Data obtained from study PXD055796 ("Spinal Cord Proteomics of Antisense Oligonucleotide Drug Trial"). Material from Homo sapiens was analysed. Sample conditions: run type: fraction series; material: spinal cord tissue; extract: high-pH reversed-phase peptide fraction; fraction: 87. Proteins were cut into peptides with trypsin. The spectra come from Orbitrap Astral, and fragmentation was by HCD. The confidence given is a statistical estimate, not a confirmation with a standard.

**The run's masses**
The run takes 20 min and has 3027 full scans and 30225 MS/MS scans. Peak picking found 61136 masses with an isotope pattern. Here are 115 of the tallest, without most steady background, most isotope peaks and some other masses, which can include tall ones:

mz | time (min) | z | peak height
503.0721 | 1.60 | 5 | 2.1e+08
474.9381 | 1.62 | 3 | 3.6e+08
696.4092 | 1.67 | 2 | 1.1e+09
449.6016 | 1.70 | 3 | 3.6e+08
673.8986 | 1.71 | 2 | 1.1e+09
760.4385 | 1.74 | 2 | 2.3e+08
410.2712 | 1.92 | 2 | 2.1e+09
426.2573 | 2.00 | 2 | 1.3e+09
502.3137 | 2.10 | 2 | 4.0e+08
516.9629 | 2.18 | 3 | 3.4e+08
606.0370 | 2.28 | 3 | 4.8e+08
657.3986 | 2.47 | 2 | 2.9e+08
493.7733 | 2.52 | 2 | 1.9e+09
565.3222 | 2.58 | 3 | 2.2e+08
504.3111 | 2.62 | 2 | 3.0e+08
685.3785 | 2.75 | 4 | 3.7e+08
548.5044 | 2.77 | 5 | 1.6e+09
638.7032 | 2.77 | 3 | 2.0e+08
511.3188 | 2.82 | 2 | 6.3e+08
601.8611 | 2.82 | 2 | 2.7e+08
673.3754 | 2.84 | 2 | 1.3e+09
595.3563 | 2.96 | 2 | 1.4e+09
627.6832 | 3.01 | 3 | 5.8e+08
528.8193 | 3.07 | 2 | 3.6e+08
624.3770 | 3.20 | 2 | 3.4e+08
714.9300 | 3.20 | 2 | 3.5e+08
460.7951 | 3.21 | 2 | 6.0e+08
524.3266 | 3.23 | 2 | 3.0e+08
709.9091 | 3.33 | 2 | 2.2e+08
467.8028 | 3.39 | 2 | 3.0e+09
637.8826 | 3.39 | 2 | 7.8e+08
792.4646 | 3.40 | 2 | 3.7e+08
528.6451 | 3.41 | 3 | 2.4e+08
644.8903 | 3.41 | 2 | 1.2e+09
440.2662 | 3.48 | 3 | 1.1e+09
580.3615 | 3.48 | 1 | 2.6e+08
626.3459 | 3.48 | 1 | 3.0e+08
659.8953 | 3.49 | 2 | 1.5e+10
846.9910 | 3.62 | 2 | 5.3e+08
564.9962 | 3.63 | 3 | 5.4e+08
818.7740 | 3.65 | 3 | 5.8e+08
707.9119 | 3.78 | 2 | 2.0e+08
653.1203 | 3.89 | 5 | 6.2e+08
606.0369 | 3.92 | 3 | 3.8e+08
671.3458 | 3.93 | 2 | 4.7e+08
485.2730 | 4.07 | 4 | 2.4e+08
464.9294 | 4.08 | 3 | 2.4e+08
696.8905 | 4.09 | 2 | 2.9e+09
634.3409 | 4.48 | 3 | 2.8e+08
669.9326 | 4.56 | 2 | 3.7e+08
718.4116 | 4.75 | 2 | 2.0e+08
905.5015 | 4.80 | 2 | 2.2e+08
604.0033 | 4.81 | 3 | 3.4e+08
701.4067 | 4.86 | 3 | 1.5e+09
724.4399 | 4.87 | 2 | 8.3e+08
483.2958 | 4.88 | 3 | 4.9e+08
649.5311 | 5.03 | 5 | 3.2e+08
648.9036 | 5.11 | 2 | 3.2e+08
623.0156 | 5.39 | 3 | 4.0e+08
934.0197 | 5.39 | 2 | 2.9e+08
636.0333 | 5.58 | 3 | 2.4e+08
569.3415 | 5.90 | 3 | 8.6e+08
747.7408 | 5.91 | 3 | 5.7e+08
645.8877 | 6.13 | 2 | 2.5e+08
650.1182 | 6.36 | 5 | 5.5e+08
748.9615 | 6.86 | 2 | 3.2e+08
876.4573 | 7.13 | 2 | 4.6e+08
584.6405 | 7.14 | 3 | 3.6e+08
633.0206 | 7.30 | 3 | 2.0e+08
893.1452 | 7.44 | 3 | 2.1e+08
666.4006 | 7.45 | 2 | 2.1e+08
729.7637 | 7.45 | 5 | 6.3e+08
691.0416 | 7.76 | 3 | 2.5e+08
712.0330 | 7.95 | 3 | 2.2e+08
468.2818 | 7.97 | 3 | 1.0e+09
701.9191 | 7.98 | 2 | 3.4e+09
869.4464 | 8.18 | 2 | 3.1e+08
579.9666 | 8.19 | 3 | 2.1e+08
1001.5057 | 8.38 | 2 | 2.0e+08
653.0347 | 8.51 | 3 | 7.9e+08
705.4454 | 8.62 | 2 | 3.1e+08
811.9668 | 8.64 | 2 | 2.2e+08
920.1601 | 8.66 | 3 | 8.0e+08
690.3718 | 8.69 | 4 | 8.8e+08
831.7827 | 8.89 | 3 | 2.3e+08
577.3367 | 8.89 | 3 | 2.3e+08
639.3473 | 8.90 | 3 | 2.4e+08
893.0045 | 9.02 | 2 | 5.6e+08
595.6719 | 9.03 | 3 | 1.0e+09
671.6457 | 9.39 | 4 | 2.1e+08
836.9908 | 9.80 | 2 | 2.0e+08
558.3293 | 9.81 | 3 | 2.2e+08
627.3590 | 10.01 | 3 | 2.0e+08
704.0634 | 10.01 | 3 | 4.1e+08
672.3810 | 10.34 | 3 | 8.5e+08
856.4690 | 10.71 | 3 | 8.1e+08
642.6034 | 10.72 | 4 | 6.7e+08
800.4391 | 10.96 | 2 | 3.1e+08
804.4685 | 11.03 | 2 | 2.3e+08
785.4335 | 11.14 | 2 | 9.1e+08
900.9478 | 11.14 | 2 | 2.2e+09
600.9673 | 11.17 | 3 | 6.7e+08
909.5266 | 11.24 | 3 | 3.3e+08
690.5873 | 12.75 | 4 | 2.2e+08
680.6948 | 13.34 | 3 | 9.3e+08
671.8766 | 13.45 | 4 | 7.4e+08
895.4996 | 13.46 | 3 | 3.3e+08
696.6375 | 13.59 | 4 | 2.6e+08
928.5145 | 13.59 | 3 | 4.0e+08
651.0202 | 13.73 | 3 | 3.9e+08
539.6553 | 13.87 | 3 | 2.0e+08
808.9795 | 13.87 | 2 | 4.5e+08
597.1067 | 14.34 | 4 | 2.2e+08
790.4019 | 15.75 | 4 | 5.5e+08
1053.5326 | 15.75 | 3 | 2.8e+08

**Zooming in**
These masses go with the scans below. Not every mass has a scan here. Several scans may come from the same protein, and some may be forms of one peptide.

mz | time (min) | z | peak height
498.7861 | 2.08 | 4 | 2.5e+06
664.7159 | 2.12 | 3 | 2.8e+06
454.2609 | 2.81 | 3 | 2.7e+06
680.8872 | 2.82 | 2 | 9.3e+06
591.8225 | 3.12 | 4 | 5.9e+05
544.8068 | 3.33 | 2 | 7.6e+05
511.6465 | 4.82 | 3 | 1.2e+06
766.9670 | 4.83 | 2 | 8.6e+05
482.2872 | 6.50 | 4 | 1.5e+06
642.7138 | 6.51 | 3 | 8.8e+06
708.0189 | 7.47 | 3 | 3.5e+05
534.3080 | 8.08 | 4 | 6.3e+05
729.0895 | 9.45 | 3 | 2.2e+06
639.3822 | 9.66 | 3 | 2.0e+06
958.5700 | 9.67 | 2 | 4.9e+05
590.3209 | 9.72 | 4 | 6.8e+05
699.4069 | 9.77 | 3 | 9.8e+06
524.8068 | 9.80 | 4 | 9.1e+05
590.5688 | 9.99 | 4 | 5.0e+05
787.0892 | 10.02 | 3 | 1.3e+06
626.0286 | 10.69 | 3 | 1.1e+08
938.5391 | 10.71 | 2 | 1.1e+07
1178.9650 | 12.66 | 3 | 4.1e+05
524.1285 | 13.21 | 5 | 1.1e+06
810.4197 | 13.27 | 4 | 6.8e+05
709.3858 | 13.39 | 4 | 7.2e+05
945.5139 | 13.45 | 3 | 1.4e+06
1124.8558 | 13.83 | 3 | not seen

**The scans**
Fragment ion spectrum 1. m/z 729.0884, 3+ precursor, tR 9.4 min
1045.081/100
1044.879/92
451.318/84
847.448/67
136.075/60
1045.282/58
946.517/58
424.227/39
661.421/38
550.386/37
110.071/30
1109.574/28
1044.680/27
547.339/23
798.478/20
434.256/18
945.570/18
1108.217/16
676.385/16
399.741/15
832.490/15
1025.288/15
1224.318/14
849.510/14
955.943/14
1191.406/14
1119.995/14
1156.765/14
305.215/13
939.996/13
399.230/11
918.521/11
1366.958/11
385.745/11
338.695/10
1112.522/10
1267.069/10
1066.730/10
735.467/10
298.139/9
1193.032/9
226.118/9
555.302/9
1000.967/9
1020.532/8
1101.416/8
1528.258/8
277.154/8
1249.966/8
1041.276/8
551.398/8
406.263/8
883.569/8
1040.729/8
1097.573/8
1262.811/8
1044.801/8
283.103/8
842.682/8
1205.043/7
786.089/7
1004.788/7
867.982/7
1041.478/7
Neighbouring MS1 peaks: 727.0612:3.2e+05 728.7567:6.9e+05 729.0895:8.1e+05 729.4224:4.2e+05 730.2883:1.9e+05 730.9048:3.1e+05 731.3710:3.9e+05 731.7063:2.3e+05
Assigned peaks:
136.075 imm(Y)
305.215 tag ion
406.263 a1
434.256 b1
451.318 y1
547.339 b2
550.386 y2
661.421 y3-NH3
676.385 b3
735.467 y4
832.490 y5-NH3
847.448 b5
849.510 y5
918.521 a6
945.570 y6-NH3
946.517 b6
1109.574 b7
Candidate: (+304.21)-EIENGVYLINGQVK(+304.21) isolated at M+1, probability 99%
Source protein: Protein odr-4 homolog (ODR4, Q5SWX8)

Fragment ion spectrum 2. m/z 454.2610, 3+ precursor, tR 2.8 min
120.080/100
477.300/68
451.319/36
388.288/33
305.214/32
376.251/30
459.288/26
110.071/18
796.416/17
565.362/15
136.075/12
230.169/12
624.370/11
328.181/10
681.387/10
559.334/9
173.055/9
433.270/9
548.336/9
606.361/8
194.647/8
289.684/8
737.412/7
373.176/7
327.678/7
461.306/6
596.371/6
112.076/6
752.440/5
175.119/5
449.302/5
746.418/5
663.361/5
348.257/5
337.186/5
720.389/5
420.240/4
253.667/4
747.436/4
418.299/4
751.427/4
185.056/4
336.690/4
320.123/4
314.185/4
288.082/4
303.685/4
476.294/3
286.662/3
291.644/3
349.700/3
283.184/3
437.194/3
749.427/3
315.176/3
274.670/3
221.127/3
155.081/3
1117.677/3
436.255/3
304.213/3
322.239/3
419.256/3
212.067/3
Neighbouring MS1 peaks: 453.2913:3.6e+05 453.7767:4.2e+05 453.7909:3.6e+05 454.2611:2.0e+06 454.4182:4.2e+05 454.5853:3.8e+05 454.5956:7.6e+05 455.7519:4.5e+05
Assigned peaks:
120.080 imm(F)
173.055 GD internal
274.670 y2-NH3++
283.184 y2++
305.214 tag ion
320.123 FGD internal
348.257 a1
376.251 b1
449.302 a2
451.319 y1
459.288 b2-H2O
477.300 b2
548.336 y2-NH3
565.362 y2
596.371 a3
606.361 b3-H2O
624.370 b3
663.361 y3-NH3
681.387 b4
720.389 y4-NH3
737.412 y4
796.416 b5
Candidate: (+304.21)-ATFGDNK(+304.21), probability 99%
Source protein: Prolyl endopeptidase-like (PREPL, Q4J6C6)

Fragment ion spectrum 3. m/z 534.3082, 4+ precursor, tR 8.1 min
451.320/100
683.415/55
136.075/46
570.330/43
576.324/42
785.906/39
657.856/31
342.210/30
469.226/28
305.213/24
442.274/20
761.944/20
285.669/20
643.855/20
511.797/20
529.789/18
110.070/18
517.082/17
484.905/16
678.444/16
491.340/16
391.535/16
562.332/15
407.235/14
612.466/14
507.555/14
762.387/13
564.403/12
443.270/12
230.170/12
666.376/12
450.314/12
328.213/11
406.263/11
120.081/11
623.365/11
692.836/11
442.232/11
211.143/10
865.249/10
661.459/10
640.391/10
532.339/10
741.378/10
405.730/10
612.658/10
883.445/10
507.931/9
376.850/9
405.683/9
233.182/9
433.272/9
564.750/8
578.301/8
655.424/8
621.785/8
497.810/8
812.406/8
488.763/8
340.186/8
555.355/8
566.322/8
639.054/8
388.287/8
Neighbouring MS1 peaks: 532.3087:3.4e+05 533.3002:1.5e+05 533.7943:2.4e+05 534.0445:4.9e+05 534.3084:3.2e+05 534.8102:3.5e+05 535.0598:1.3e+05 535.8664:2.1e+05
Assigned peaks:
110.070 imm(H)
136.075 imm(Y)
211.143 IP internal
285.669 b2++
305.213 tag ion
340.186 PLE internal
342.210 b3++
433.272 b1
451.320 y1
469.226 PLEE internal
511.797 b6++
564.403 y2
570.330 b2
576.324 b7++
655.424 a3
657.856 b8++
678.444 y3
683.415 b3
785.906 b11++
Candidate: (+304.21)-QHIPLEEYAANLK(+304.21), probability 99%
Source protein: Isoamyl acetate-hydrolyzing esterase 1 homolog (IAH1, Q2TAA2)

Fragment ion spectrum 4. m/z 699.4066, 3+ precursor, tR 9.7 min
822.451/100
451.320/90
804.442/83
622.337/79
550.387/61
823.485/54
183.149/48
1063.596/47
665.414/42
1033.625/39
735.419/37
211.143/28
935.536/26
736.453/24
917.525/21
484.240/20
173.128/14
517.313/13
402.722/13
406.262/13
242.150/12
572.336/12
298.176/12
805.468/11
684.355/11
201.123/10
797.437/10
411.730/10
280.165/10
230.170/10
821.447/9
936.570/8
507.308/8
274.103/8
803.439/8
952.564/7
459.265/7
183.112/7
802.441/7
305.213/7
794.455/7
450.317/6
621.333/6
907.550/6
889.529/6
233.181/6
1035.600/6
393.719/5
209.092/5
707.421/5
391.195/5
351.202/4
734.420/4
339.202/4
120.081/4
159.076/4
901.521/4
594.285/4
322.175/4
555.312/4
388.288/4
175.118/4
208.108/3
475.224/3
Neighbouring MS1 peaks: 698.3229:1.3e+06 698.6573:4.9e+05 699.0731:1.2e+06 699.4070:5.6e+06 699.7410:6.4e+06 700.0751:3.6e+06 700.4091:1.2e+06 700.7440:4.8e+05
Assigned peaks:
159.076 SA internal
173.128 LS-CO internal
183.112 LS-H2O internal
183.149 PL-CO internal
201.123 LS internal
211.143 PL internal
242.150 IQ internal
274.103 SAD internal
280.165 PLS-H2O internal
298.176 PLS internal
305.213 tag ion
339.202 IQP internal
406.262 b1
451.320 y1
484.240 PLSAD internal
507.308 b2
517.313 y7++
550.387 y2
572.336 y8-H2O++
622.337 b3
665.414 y3
707.421 a4
735.419 b4
736.453 y4
794.455 a5
804.442 b5-H2O
805.468 y5-H2O
822.451 b5
823.485 y5
917.525 b6-H2O
935.536 b6
936.570 y6
1033.625 y7
1035.600 a7
1063.596 b7
Candidate: (+304.21)-TTDLSIQPLSADVK(+304.21), probability 99%
Source protein: Protein AHNAK2 (AHNAK2, Q8IVF2)

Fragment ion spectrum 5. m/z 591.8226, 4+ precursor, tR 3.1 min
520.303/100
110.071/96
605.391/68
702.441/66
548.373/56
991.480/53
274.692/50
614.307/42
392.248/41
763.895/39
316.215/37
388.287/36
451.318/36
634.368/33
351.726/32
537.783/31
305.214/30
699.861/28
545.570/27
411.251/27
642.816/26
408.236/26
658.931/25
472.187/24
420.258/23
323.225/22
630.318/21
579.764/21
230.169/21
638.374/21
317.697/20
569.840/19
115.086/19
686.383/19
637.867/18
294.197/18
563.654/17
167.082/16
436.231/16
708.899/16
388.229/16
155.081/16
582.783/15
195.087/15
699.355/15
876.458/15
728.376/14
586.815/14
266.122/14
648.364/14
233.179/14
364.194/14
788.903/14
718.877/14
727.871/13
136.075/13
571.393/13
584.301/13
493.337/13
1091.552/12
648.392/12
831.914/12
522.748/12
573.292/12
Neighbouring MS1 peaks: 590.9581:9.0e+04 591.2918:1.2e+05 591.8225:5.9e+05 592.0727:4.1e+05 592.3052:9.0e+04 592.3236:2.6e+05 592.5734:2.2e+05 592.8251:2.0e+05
Assigned peaks:
110.071 imm(H)
155.081 PG internal
195.087 HG internal
266.122 GAH internal
274.692 y2++
305.214 tag ion
351.726 y4++
392.248 b1
420.258 y5++
451.318 y1
472.187 PC(+57.02)VD internal
520.303 b2
548.373 y2
605.391 y3
614.307 b8++
637.867 y10++
638.374 y10++ isotope
642.816 b9++
699.355 b10++
702.441 y4
718.877 b11-H2O++
727.871 b11++
728.376 b11++ isotope
831.914 b13++
876.458 b5
991.480 b6
Candidate: (+304.21)-SQPC(+57.02)VDVHGLGAHPGPK(+304.21), probability 99%
Source protein: Junctional cadherin 5-associated protein (JCAD, Q9P266)

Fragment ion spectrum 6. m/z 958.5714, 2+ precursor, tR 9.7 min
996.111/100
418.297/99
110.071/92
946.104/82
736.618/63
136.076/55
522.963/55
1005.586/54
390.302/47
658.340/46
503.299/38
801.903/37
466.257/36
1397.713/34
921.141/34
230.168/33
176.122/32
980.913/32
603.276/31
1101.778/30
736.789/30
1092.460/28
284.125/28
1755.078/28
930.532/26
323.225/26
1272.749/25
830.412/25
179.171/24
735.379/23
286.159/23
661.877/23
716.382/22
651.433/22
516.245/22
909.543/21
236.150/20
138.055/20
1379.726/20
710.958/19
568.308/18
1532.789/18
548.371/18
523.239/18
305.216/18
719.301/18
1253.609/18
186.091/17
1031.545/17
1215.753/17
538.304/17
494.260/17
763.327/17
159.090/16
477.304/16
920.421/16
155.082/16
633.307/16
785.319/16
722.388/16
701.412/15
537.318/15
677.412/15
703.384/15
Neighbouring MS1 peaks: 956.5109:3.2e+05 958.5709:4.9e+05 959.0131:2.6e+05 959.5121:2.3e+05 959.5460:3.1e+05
Assigned peaks:
390.302 a1
418.297 b1
503.299 y7++
651.433 y3
701.412 b4
1005.586 y7
1272.749 y10
Candidate: (+304.21)-LPEGPLPEGASLK(+304.21), probability 90%
Source protein: Protein AHNAK2 (AHNAK2, Q8IVF2)

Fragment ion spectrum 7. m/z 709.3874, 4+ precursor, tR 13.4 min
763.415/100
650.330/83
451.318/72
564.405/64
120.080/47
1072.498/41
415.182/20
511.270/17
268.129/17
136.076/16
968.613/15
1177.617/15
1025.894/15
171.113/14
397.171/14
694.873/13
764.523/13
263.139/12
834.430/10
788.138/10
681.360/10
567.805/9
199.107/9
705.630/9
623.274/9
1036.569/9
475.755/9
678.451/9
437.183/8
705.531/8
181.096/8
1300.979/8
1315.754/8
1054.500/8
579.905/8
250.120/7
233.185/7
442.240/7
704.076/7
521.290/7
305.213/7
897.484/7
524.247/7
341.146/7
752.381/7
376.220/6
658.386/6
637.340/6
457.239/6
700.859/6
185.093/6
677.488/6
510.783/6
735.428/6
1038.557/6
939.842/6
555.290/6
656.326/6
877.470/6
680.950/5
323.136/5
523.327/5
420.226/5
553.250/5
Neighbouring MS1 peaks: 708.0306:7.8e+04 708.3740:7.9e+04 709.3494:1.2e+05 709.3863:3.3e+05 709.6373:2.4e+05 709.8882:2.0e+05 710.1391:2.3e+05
Assigned peaks:
120.080 imm(F)
136.076 imm(Y)
171.113 PT-CO internal
181.096 PT-H2O internal
185.093 PS internal
199.107 PT internal
305.213 tag ion
415.182 PTSE internal
451.318 y1
521.290 b2
564.405 y2
650.330 b3
656.326 PTSEIQ internal
658.386 y9++
677.488 y3
763.415 b4
764.523 y4
968.613 y6
1036.569 y16++
1315.754 y9
Candidate: (+304.21)-ESEIPTSEIQTPSYGFSLLK(+304.21), probability 90%
Source protein: Protein AHNAK2 (AHNAK2, Q8IVF2)

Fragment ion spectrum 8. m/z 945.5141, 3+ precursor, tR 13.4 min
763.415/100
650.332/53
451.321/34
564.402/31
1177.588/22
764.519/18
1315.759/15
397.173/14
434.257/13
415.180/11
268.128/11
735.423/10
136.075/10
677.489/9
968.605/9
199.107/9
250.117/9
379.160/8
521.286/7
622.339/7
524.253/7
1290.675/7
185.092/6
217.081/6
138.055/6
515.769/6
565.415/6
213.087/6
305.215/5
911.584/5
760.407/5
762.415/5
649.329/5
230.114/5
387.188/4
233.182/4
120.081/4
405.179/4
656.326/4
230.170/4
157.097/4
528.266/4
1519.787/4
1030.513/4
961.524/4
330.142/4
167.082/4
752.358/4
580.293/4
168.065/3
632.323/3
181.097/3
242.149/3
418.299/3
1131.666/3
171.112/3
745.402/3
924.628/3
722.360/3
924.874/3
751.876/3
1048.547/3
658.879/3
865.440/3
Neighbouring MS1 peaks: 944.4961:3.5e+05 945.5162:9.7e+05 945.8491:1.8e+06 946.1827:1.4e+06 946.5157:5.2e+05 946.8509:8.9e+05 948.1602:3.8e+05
Same neutral mass as scan 7, at another charge and at about the same time. The peaks in common include scan 7's b3, b4, y1, y2, y3, y4, y6 and y9.
Assigned peaks:
120.081 imm(F)
136.075 imm(Y)
157.097 PS-CO internal
167.082 PS-H2O internal
171.112 PT-CO internal
181.097 PT-H2O internal
185.092 PS internal
199.107 PT internal
217.081 SE internal
230.114 QT internal
242.149 IQ internal
305.215 tag ion
405.179 PSYG internal
415.180 PTSE internal
434.257 b1
451.321 y1
521.286 b2
528.266 PTSEI internal
564.402 y2
622.339 a3
632.323 b3-H2O
650.332 b3
656.326 PTSEIQ internal
677.489 y3
735.423 a4
745.402 b4-H2O
763.415 b4
764.519 y4
911.584 y5
961.524 b6
968.605 y6
1048.547 b7
1131.666 y7
1177.588 b8
1290.675 b9
1315.759 y9
1519.787 b11
Candidate: (+304.21)-ESEIPTSEIQTPSYGFSLLK(+304.21), probability 99%
Source protein: Protein AHNAK2 (AHNAK2, Q8IVF2)

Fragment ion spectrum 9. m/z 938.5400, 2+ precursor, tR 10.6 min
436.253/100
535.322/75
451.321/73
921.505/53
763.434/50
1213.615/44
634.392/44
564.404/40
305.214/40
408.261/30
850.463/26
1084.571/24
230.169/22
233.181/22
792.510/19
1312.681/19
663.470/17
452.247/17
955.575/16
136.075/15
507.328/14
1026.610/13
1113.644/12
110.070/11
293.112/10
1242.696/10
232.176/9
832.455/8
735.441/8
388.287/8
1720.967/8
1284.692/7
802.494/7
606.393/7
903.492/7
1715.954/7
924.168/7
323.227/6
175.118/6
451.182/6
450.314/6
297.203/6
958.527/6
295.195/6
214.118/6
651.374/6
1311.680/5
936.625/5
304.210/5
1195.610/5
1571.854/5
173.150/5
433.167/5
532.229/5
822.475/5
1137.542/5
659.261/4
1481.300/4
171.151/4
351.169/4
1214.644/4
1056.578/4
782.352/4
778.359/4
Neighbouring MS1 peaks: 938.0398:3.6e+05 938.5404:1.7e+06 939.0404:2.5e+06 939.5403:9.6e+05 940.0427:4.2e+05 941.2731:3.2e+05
Assigned peaks:
136.075 imm(Y)
293.112 YE internal
305.214 tag ion
408.261 a1
436.253 b1
451.182 ESAY internal
451.321 y1
507.328 a2
535.322 b2
564.404 y2
606.393 a3
634.392 b3
663.470 y3
735.441 a4
763.434 b4
792.510 y4
822.475 a5
832.455 b5-H2O
850.463 b5
903.492 b6-H2O
921.505 b6
955.575 y5
1026.610 y6
1056.578 a7
1084.571 b7
1113.644 y7
1195.610 b8-H2O
1213.615 b8
1242.696 y8
1312.681 b9
Candidate: (+304.21)-MVVESAYEVIK(+304.21), probability 99%
Source protein: L-lactate dehydrogenase B chain (LDHB, P07195)

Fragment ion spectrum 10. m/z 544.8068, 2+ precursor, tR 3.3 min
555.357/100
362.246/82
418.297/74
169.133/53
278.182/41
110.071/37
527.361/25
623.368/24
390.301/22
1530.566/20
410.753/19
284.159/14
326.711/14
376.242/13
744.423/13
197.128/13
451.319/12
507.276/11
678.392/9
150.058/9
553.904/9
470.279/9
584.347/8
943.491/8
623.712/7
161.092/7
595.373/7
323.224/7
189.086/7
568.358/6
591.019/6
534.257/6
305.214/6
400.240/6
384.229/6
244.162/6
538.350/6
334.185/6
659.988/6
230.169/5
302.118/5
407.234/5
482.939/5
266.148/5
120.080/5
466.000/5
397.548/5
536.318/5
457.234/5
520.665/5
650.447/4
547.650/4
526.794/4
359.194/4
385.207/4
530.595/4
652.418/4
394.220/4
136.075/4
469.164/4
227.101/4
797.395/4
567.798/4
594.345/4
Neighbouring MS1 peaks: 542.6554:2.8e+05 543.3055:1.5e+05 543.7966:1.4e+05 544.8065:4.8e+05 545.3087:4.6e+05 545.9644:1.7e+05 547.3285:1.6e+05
Assigned peaks:
110.071 imm(H)
150.058 y1
266.148 PVS-H2O internal
284.159 PVS internal
305.214 tag ion
334.185 HPV internal
376.242 b4++
385.207 PVST internal
390.301 a1
410.753 b5-H2O++
418.297 b1
470.279 b6++
527.361 a2
534.257 y5
555.357 b2
Candidate: (+304.21)-IHPVSTM, probability 95%
Source protein: L-lactate dehydrogenase B chain (LDHB, P07195)

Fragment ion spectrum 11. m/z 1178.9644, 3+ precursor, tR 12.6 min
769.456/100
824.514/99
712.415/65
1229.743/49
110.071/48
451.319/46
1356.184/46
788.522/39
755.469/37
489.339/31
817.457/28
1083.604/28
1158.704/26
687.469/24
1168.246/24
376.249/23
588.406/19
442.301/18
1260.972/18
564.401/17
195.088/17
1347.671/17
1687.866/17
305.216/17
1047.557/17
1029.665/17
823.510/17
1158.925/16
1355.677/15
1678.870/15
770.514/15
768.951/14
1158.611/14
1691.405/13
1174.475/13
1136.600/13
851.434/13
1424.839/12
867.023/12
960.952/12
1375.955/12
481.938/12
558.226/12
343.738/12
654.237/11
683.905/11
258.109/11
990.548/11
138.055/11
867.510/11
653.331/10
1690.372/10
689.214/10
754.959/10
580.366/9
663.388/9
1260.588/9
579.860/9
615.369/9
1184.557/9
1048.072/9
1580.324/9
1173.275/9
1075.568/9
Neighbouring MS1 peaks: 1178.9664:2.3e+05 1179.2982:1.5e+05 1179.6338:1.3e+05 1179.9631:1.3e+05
Assigned peaks:
110.071 imm(H)
195.088 HG internal
258.109 QE internal
305.216 tag ion
376.249 b1
451.319 y1
489.339 b2
558.226 PVMDD internal
564.401 y2
588.406 b3
683.905 b10++
687.469 b4
712.415 b11++
768.951 b12++
769.456 b12++ isotope
770.514 b5-H2O
788.522 b5
824.514 y4
867.023 b14++
1029.665 b7
1047.557 b17++
1083.604 y7
1158.704 b8
1229.743 b9
1355.677 b23++
1356.184 b23++ isotope
Candidate: (+304.21)-ALVVTIQEAHGLPVMDDQTQGSDPYIK(+304.21) isolated at M+1, probability 98%
Source protein: Synaptotagmin-11 (SYT11, Q9BT88)

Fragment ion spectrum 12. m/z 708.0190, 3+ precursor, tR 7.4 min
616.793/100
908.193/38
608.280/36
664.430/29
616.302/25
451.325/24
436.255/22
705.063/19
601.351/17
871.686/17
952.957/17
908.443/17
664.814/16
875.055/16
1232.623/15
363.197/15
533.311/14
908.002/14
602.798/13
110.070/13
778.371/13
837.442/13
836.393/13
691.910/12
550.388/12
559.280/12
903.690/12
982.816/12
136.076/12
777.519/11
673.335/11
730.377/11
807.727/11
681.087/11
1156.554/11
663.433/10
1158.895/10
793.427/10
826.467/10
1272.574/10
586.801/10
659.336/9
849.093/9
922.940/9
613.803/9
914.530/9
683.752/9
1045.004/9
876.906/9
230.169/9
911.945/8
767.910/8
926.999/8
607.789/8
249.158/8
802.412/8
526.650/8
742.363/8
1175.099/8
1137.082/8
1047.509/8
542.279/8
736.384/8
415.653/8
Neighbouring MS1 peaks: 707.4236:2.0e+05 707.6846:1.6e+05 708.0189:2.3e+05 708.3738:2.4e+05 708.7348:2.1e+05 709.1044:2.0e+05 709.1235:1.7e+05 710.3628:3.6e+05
Assigned peaks:
136.076 imm(Y)
363.197 y3
436.255 b1
533.311 b2
607.789 y11-NH3++
616.302 y11++
664.814 y12++
793.427 b4
802.412 y7
Candidate: (+304.21)-MPPYPPTC(+57.02)APNLDSTR isolated at M+1, probability 70% / something unlisted, probability 30%
Source protein: Junctional cadherin 5-associated protein (JCAD, Q9P266), if the peptide is right

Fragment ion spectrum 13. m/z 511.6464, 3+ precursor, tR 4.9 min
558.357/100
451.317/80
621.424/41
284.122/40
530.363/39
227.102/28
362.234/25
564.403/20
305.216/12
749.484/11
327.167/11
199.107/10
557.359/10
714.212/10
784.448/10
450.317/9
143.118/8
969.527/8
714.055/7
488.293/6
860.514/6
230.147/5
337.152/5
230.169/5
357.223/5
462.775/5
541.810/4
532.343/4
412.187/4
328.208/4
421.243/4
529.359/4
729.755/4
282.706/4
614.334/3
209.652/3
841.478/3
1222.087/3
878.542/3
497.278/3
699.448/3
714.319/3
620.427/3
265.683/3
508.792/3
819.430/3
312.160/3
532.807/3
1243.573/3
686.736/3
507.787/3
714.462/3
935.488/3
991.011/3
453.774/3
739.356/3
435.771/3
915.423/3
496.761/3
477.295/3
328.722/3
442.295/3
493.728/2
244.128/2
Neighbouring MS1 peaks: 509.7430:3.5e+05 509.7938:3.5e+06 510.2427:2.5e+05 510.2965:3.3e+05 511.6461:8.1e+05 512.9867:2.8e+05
Assigned peaks:
199.107 PE-CO internal
227.102 PE internal
282.706 y2++
284.122 PEG internal
305.216 tag ion
362.234 b1
451.317 y1
488.293 y7++
530.363 a3
558.357 b3
564.403 y2
621.424 y3
749.484 y5
784.448 b5
841.478 b6
860.514 y6-H2O
969.527 b8
Candidate: (+304.21)-GPVPEGAGLK(+304.21), probability 99%
Source protein: Protein AHNAK2 (AHNAK2, Q8IVF2)

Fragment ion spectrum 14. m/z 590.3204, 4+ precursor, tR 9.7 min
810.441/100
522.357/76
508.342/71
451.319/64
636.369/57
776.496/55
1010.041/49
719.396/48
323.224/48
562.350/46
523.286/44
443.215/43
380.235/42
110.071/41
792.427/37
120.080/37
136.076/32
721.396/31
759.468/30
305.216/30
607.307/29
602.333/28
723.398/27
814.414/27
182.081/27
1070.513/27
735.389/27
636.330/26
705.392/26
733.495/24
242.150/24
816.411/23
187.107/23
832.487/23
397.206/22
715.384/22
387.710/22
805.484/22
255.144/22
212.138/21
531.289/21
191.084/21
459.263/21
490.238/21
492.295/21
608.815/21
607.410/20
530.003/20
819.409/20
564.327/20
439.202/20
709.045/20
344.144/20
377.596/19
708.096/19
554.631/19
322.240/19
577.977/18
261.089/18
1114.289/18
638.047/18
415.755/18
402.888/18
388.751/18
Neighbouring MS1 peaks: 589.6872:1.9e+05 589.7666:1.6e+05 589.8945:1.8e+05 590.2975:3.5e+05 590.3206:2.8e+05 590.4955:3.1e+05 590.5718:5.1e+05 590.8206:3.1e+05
Assigned peaks:
305.216 tag ion
344.144 EVD internal
397.206 VQ(+0.98)AP internal
443.215 EVDV internal
451.319 y1
522.357 y2
523.286 b2
636.369 b3
705.392 b4-H2O
723.398 b4
792.427 b5-H2O
810.441 b5
1070.513 b7
Candidate: (+304.21)-MSLSSMEVDVQ(+0.98)APRAK(+304.21), probability 75% / something unlisted, probability 25%
Source protein: Protein AHNAK2 (AHNAK2, Q8IVF2), if the peptide is right

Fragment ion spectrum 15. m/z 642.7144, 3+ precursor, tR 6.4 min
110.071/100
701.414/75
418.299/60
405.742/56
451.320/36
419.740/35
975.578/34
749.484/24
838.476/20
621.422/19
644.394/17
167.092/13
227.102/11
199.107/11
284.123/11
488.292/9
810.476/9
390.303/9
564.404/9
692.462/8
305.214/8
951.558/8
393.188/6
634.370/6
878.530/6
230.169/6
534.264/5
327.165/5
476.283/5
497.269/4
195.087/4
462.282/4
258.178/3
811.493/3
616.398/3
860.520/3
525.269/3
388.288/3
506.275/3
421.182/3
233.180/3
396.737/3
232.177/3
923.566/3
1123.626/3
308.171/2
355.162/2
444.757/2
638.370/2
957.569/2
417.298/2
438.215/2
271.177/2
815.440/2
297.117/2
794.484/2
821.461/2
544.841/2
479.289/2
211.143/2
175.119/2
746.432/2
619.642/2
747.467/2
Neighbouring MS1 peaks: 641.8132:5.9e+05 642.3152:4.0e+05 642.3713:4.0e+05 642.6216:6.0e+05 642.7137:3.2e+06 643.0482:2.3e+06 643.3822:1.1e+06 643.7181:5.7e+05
Assigned peaks:
110.071 imm(H)
167.092 GH-CO internal
195.087 GH internal
199.107 PE-CO internal
211.143 LP internal
227.102 PE internal
284.123 PEG internal
305.214 tag ion
308.171 GHL internal
355.162 PEGA internal
390.303 a1
418.299 b1
419.740 b5++
421.182 PEGH internal
451.320 y1
476.283 b6++
479.289 y7-H2O++
488.292 y7++
525.269 PEGAGL internal
534.264 PEGHL internal
544.841 y8++
564.404 y2
616.398 a3
621.422 y3
644.394 b3
692.462 y4
701.414 b4
749.484 y5
810.476 a5
838.476 b5
860.520 y6-H2O
878.530 y6
923.566 a6
951.558 b6
957.569 y7-H2O
975.578 y7
Candidate: (+304.21)-LPEGHLPEGAGLK(+304.21), probability 99%
Source protein: Protein AHNAK2 (AHNAK2, Q8IVF2)

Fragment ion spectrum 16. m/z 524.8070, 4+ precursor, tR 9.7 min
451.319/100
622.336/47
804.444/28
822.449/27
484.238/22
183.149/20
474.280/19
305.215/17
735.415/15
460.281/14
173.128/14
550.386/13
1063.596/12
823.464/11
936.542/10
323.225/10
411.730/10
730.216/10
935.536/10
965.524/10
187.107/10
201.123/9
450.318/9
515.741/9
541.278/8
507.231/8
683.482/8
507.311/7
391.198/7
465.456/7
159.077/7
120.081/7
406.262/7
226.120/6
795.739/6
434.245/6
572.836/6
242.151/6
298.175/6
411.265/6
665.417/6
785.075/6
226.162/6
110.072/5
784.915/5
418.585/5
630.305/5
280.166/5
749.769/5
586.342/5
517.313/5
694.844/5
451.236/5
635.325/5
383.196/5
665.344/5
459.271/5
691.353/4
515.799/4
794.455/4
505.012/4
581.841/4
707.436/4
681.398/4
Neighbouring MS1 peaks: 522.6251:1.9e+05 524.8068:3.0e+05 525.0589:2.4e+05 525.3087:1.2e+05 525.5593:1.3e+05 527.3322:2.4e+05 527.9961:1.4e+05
The same neutral mass as scan 4, in a different charge state and at about the same time. The peaks in common include that scan's b4, b5, b6, b7, y1, y2, y3 and y7++.
Assigned peaks:
159.077 SA internal
173.128 LS-CO internal
201.123 LS internal
226.120 QP internal
226.162 y1++
242.151 IQ internal
280.166 PLS-H2O internal
298.175 PLS internal
305.215 tag ion
406.262 b1
451.319 y1
460.281 y6-NH3++
484.238 PLSAD internal
507.311 b2
517.313 y7++
550.386 y2
572.836 y8-NH3++
622.336 b3
665.417 y3
681.398 y10++
735.415 b4
794.455 a5
804.444 b5-H2O
822.449 b5
935.536 b6
936.542 b6 isotope
1063.596 b7
Candidate: (+304.21)-TTDLSIQPLSADVK(+304.21), probability 99%
Source protein: Protein AHNAK2 (AHNAK2, Q8IVF2)

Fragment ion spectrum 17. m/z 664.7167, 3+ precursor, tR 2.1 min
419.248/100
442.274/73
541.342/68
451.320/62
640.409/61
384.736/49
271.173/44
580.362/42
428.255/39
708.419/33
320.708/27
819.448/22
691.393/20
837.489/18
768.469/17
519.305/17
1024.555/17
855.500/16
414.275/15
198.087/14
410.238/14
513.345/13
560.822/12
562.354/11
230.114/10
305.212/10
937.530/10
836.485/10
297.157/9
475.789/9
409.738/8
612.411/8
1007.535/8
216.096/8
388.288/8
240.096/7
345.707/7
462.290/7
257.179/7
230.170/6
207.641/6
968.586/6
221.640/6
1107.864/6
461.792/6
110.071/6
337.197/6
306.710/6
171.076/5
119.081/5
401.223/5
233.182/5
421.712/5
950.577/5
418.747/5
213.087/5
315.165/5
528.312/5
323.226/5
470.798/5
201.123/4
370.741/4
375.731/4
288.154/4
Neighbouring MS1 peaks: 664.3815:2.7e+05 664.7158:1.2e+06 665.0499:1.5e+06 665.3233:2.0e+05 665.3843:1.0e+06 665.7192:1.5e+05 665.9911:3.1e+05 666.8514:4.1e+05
Assigned peaks:
110.071 imm(H)
198.087 QS-H2O internal
201.123 SI internal
216.096 QS internal
221.640 b1++
230.114 TQ internal
271.173 b2++
288.154 SIS internal
297.157 VQS-H2O internal
305.212 tag ion
315.165 VQS internal
320.708 b3++
345.707 y3-H2O++
375.731 b4-H2O++
384.736 b4++
409.738 y4-H2O++
414.275 a1
418.747 y4++
419.248 b5-H2O++
428.255 b5++
442.274 b1
451.320 y1
475.789 b6-H2O++
513.345 a2
519.305 b7-H2O++
528.312 b7++
541.342 b2
562.354 y2-H2O
580.362 y2
612.411 a3
640.409 b3
691.393 y3-NH3
708.419 y3
768.469 b4
819.448 y4-NH3
836.485 y4
837.489 b5-H2O
855.500 b5
937.530 y5
950.577 b6-H2O
968.586 b6
1007.535 y6-NH3
1024.555 y6
Candidate: (+304.21)-HVVQSISTQQEK(+304.21), probability 99%
Source protein: ATP synthase peripheral stalk subunit b, mitochondrial (ATP5PB, P24539)

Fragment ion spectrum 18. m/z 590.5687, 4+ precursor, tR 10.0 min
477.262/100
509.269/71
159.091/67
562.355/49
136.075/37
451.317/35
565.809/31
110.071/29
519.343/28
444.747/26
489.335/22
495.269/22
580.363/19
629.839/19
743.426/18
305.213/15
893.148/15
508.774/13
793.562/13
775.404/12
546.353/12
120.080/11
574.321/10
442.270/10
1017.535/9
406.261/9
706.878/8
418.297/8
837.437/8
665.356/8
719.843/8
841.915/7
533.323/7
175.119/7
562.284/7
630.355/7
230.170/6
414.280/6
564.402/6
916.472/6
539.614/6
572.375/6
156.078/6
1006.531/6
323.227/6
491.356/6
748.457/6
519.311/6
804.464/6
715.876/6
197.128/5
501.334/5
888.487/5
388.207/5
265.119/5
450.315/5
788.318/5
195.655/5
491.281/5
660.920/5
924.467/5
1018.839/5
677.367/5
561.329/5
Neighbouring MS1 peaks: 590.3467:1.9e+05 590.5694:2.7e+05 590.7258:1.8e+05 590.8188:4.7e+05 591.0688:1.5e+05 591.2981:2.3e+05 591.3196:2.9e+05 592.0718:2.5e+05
Assigned peaks:
110.071 imm(H)
120.080 imm(F)
136.075 imm(Y)
159.091 imm(W)
305.213 tag ion
388.207 b4++
414.280 a1
442.270 b1
444.747 b5++
451.317 y1
509.269 b6++
562.355 y2-H2O
565.809 b7++
580.363 y2
629.839 b8++
665.356 b9++
706.878 b10-H2O++
715.876 b10++
743.426 y3
775.404 b4
888.487 b5
1017.535 b6
Candidate: (+304.21)-HFGELEIQATWYEK(+304.21), probability 99%
Source protein: Serine/threonine-protein kinase mTOR (MTOR, P42345)

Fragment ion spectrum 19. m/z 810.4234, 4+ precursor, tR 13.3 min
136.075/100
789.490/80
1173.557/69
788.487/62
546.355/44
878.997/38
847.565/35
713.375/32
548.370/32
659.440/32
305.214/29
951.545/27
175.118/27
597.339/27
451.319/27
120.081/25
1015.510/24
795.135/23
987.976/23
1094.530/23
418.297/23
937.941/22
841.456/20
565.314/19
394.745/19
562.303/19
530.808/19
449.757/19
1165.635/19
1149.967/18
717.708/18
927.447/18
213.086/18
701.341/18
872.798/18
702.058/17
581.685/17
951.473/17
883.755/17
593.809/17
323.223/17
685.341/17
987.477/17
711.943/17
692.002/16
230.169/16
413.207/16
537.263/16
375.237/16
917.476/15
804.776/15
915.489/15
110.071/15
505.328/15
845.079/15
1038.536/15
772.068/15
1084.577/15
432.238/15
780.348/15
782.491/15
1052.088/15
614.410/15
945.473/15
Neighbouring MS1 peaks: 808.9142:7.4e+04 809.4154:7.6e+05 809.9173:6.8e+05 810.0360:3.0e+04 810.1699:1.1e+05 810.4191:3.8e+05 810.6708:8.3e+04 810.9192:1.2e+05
Assigned peaks:
120.081 imm(F)
136.075 imm(Y)
175.118 y1
305.214 tag ion
418.297 b1
546.355 b2
659.440 b3
788.487 b4
951.545 b5
1165.635 b7
Candidate: (+304.21)-LQLEYVDVVFANRPDSNTPMEEIVR, probability 90%
Source protein: Voltage-gated potassium channel subunit beta-1 (KCNAB1, Q14722)

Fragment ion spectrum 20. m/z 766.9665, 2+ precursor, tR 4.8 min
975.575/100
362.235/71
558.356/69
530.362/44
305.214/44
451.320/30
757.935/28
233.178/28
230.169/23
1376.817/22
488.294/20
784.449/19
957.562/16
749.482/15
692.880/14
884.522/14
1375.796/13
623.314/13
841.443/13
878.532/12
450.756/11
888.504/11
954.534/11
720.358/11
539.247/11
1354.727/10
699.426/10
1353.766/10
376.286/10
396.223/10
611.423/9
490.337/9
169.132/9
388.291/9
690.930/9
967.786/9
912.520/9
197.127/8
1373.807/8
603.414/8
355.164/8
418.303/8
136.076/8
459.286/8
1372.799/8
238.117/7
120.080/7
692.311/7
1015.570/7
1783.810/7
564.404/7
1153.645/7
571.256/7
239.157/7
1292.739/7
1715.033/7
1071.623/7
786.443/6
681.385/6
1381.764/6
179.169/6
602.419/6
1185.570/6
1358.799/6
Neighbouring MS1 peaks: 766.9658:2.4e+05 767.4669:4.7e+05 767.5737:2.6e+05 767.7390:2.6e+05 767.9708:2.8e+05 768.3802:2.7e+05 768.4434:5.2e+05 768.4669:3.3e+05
Same neutral mass as scan 13, in a different charge state and at about the same time. Shared peaks include that scan's b1, b3, b5, y1, y2, y5 and y7++.
Assigned peaks:
169.132 PV-CO internal
197.127 PV internal
305.214 tag ion
362.235 b1
451.320 y1
459.286 b2
488.294 y7++
530.362 a3
558.356 b3
564.404 y2
603.414 y3-H2O
749.482 y5
784.449 b5
878.532 y6
912.520 b7
957.562 y7-H2O
975.575 y7
Candidate: (+304.21)-GPVPEGAGLK(+304.21), probability 99%
Source protein: Protein AHNAK2 (AHNAK2, Q8IVF2)

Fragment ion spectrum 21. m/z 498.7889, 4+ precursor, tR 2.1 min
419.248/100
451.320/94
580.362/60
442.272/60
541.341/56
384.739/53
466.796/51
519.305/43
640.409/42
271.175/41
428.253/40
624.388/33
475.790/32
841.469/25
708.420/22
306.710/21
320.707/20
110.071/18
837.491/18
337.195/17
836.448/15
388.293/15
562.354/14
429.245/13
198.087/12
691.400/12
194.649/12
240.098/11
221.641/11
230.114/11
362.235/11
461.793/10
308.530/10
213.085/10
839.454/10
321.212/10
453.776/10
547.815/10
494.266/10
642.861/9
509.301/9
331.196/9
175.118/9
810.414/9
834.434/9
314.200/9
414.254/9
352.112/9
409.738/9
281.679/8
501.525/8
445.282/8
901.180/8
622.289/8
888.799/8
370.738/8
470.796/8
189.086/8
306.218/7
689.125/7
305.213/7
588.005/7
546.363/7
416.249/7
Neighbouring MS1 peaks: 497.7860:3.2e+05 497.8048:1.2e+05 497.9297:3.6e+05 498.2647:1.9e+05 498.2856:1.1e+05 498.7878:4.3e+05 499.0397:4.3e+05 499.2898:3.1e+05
Same neutral mass as scan 17, in a different charge state and at about the same time. The peaks in common include scan 17's b2++, b3, b3++, b4++, b5++, y1, y2 and y3.
Assigned peaks:
110.071 imm(H)
189.086 ST internal
221.641 b1++
230.114 TQ internal
271.175 b2++
281.679 y2-H2O++
305.213 tag ion
320.707 b3++
384.739 b4++
409.738 y4-H2O++
419.248 b5-H2O++
428.253 b5++
442.272 b1
451.320 y1
475.790 b6-H2O++
519.305 b7-H2O++
541.341 b2
562.354 y2-H2O
580.362 y2
640.409 b3
642.861 b9++
691.400 y3-NH3
708.420 y3
837.491 b5-H2O
Candidate: (+304.21)-HVVQSISTQQEK(+304.21), probability 99%
Source protein: ATP synthase peripheral stalk subunit b, mitochondrial (ATP5PB, P24539)

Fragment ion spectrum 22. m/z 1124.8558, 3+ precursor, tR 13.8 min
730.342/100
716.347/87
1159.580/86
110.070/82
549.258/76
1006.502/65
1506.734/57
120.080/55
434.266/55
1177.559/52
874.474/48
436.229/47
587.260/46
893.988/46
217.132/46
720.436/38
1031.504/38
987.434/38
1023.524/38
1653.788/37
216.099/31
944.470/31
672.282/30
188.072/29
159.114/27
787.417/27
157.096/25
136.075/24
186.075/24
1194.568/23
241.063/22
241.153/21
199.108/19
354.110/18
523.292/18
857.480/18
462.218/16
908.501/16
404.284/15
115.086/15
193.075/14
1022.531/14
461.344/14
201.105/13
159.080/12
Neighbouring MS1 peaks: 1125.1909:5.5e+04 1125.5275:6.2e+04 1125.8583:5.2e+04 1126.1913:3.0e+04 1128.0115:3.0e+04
Assigned peaks:
110.070 imm(H)
120.080 imm(F)
136.075 imm(Y)
216.099 y4-NH3++
404.284 b1
549.258 y5
730.342 b9++
908.501 y8
944.470 b5
1022.531 y9
1031.504 b6
1194.568 b7
1506.734 y13
1653.788 y14
Candidate: (+304.21)-VDYDFSYHQMEFPC(+57.02)NINVFITSEGR, probability 90%
Source protein: Mini-chromosome maintenance complex-binding protein (MCMBP, Q9BTE3)

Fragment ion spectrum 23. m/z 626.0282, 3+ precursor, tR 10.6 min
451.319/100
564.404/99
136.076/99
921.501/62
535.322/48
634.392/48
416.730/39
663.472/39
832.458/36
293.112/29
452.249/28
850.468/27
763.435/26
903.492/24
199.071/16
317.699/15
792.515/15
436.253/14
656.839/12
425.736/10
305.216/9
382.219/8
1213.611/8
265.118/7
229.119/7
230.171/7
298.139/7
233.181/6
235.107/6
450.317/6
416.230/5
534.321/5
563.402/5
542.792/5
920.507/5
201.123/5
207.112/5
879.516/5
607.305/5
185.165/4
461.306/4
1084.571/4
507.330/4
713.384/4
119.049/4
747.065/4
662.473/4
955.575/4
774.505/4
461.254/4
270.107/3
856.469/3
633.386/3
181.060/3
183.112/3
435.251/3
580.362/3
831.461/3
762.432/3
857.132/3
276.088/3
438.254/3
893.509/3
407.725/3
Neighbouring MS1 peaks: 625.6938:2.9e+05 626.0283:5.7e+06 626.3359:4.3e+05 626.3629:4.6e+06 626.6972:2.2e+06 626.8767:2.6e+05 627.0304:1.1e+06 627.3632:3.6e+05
Same neutral mass as scan 9, in a different charge state and at about the same time. Recurring here: that scan's b6, b7, b8, y1, y2, y3, y4 and y5.
Assigned peaks:
136.076 imm(Y)
201.123 VE-CO internal
207.112 AY-CO internal
229.119 VE internal
235.107 AY internal
265.118 YE-CO internal
293.112 YE internal
305.216 tag ion
436.253 b1
451.319 y1
507.330 a2
535.322 b2
564.404 y2
634.392 b3
663.472 y3
763.435 b4
774.505 y4-H2O
792.515 y4
832.458 b5-H2O
850.468 b5
893.509 a6
903.492 b6-H2O
921.501 b6
955.575 y5
1084.571 b7
1213.611 b8
Candidate: (+304.21)-MVVESAYEVIK(+304.21), probability 99%
Source protein: L-lactate dehydrogenase B chain (LDHB, P07195)

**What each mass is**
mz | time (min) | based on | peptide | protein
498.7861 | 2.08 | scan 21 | (+304.21)-HVVQSISTQQEK(+304.21) | ATP5PB
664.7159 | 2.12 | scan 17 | (+304.21)-HVVQSISTQQEK(+304.21) | ATP5PB
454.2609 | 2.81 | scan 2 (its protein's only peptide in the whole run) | (+304.21)-ATFGDNK(+304.21) | PREPL (rests on one peptide)
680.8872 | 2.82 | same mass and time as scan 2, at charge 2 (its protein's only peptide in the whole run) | (+304.21)-ATFGDNK(+304.21) | PREPL (rests on one peptide)
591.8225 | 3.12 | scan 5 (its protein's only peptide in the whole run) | (+304.21)-SQPC(+57.02)VDVHGLGAHPGPK(+304.21) | JCAD (rests on one peptide)
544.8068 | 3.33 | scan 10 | (+304.21)-IHPVSTM | LDHB
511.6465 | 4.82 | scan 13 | (+304.21)-GPVPEGAGLK(+304.21) | AHNAK2
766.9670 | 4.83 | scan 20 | (+304.21)-GPVPEGAGLK(+304.21) | AHNAK2
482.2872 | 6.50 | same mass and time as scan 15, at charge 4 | (+304.21)-LPEGHLPEGAGLK(+304.21) | AHNAK2
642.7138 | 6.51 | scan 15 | (+304.21)-LPEGHLPEGAGLK(+304.21) | AHNAK2
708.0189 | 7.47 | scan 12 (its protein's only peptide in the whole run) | (+304.21)-MPPYPPTC(+57.02)APNLDSTR isolated at M+1 (uncertain) | JCAD, if the peptide is right (rests on one peptide)
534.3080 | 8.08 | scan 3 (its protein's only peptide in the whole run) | (+304.21)-QHIPLEEYAANLK(+304.21) | IAH1 (rests on one peptide)
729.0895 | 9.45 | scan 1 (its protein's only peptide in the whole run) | (+304.21)-EIENGVYLINGQVK(+304.21) isolated at M+1 | ODR4 (rests on one peptide)
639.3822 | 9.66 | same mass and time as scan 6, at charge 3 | (+304.21)-LPEGPLPEGASLK(+304.21) | AHNAK2
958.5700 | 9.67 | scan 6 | (+304.21)-LPEGPLPEGASLK(+304.21) | AHNAK2
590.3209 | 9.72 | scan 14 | (+304.21)-MSLSSMEVDVQ(+0.98)APRAK(+304.21) (uncertain) | AHNAK2, if the peptide is right
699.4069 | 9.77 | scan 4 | (+304.21)-TTDLSIQPLSADVK(+304.21) | AHNAK2
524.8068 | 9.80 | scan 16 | (+304.21)-TTDLSIQPLSADVK(+304.21) | AHNAK2
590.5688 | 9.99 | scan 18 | (+304.21)-HFGELEIQATWYEK(+304.21) | MTOR
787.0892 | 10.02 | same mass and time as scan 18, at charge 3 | (+304.21)-HFGELEIQATWYEK(+304.21) | MTOR
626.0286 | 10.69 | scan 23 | (+304.21)-MVVESAYEVIK(+304.21) | LDHB
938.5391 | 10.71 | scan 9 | (+304.21)-MVVESAYEVIK(+304.21) | LDHB
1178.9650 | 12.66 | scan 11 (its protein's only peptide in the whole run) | (+304.21)-ALVVTIQEAHGLPVMDDQTQGSDPYIK(+304.21) isolated at M+1 | SYT11 (rests on one peptide)
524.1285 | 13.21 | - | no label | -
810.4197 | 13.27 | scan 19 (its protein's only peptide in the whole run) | (+304.21)-LQLEYVDVVFANRPDSNTPMEEIVR | KCNAB1 (rests on one peptide)
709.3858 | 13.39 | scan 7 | (+304.21)-ESEIPTSEIQTPSYGFSLLK(+304.21) | AHNAK2
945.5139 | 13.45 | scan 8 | (+304.21)-ESEIPTSEIQTPSYGFSLLK(+304.21) | AHNAK2
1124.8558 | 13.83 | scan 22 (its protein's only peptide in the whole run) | (+304.21)-VDYDFSYHQMEFPC(+57.02)NINVFITSEGR | MCMBP (rests on one peptide)

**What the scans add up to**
- Scans 4, 6, 7, 8, 13, 15, 16 and 20: 5 peptides of Protein AHNAK2 (AHNAK2, Q8IVF2). These scans cover residues 743-755, 1066-1078, 1399-1408, 2198-2211 and 5503-5522 of its 5795 residues. Scan 14 may belong here too.
- Scans 9, 10 and 23: 2 peptides of L-lactate dehydrogenase B chain (LDHB, P07195). These scans cover residues 234-244 and 271-277 of its 334 residues.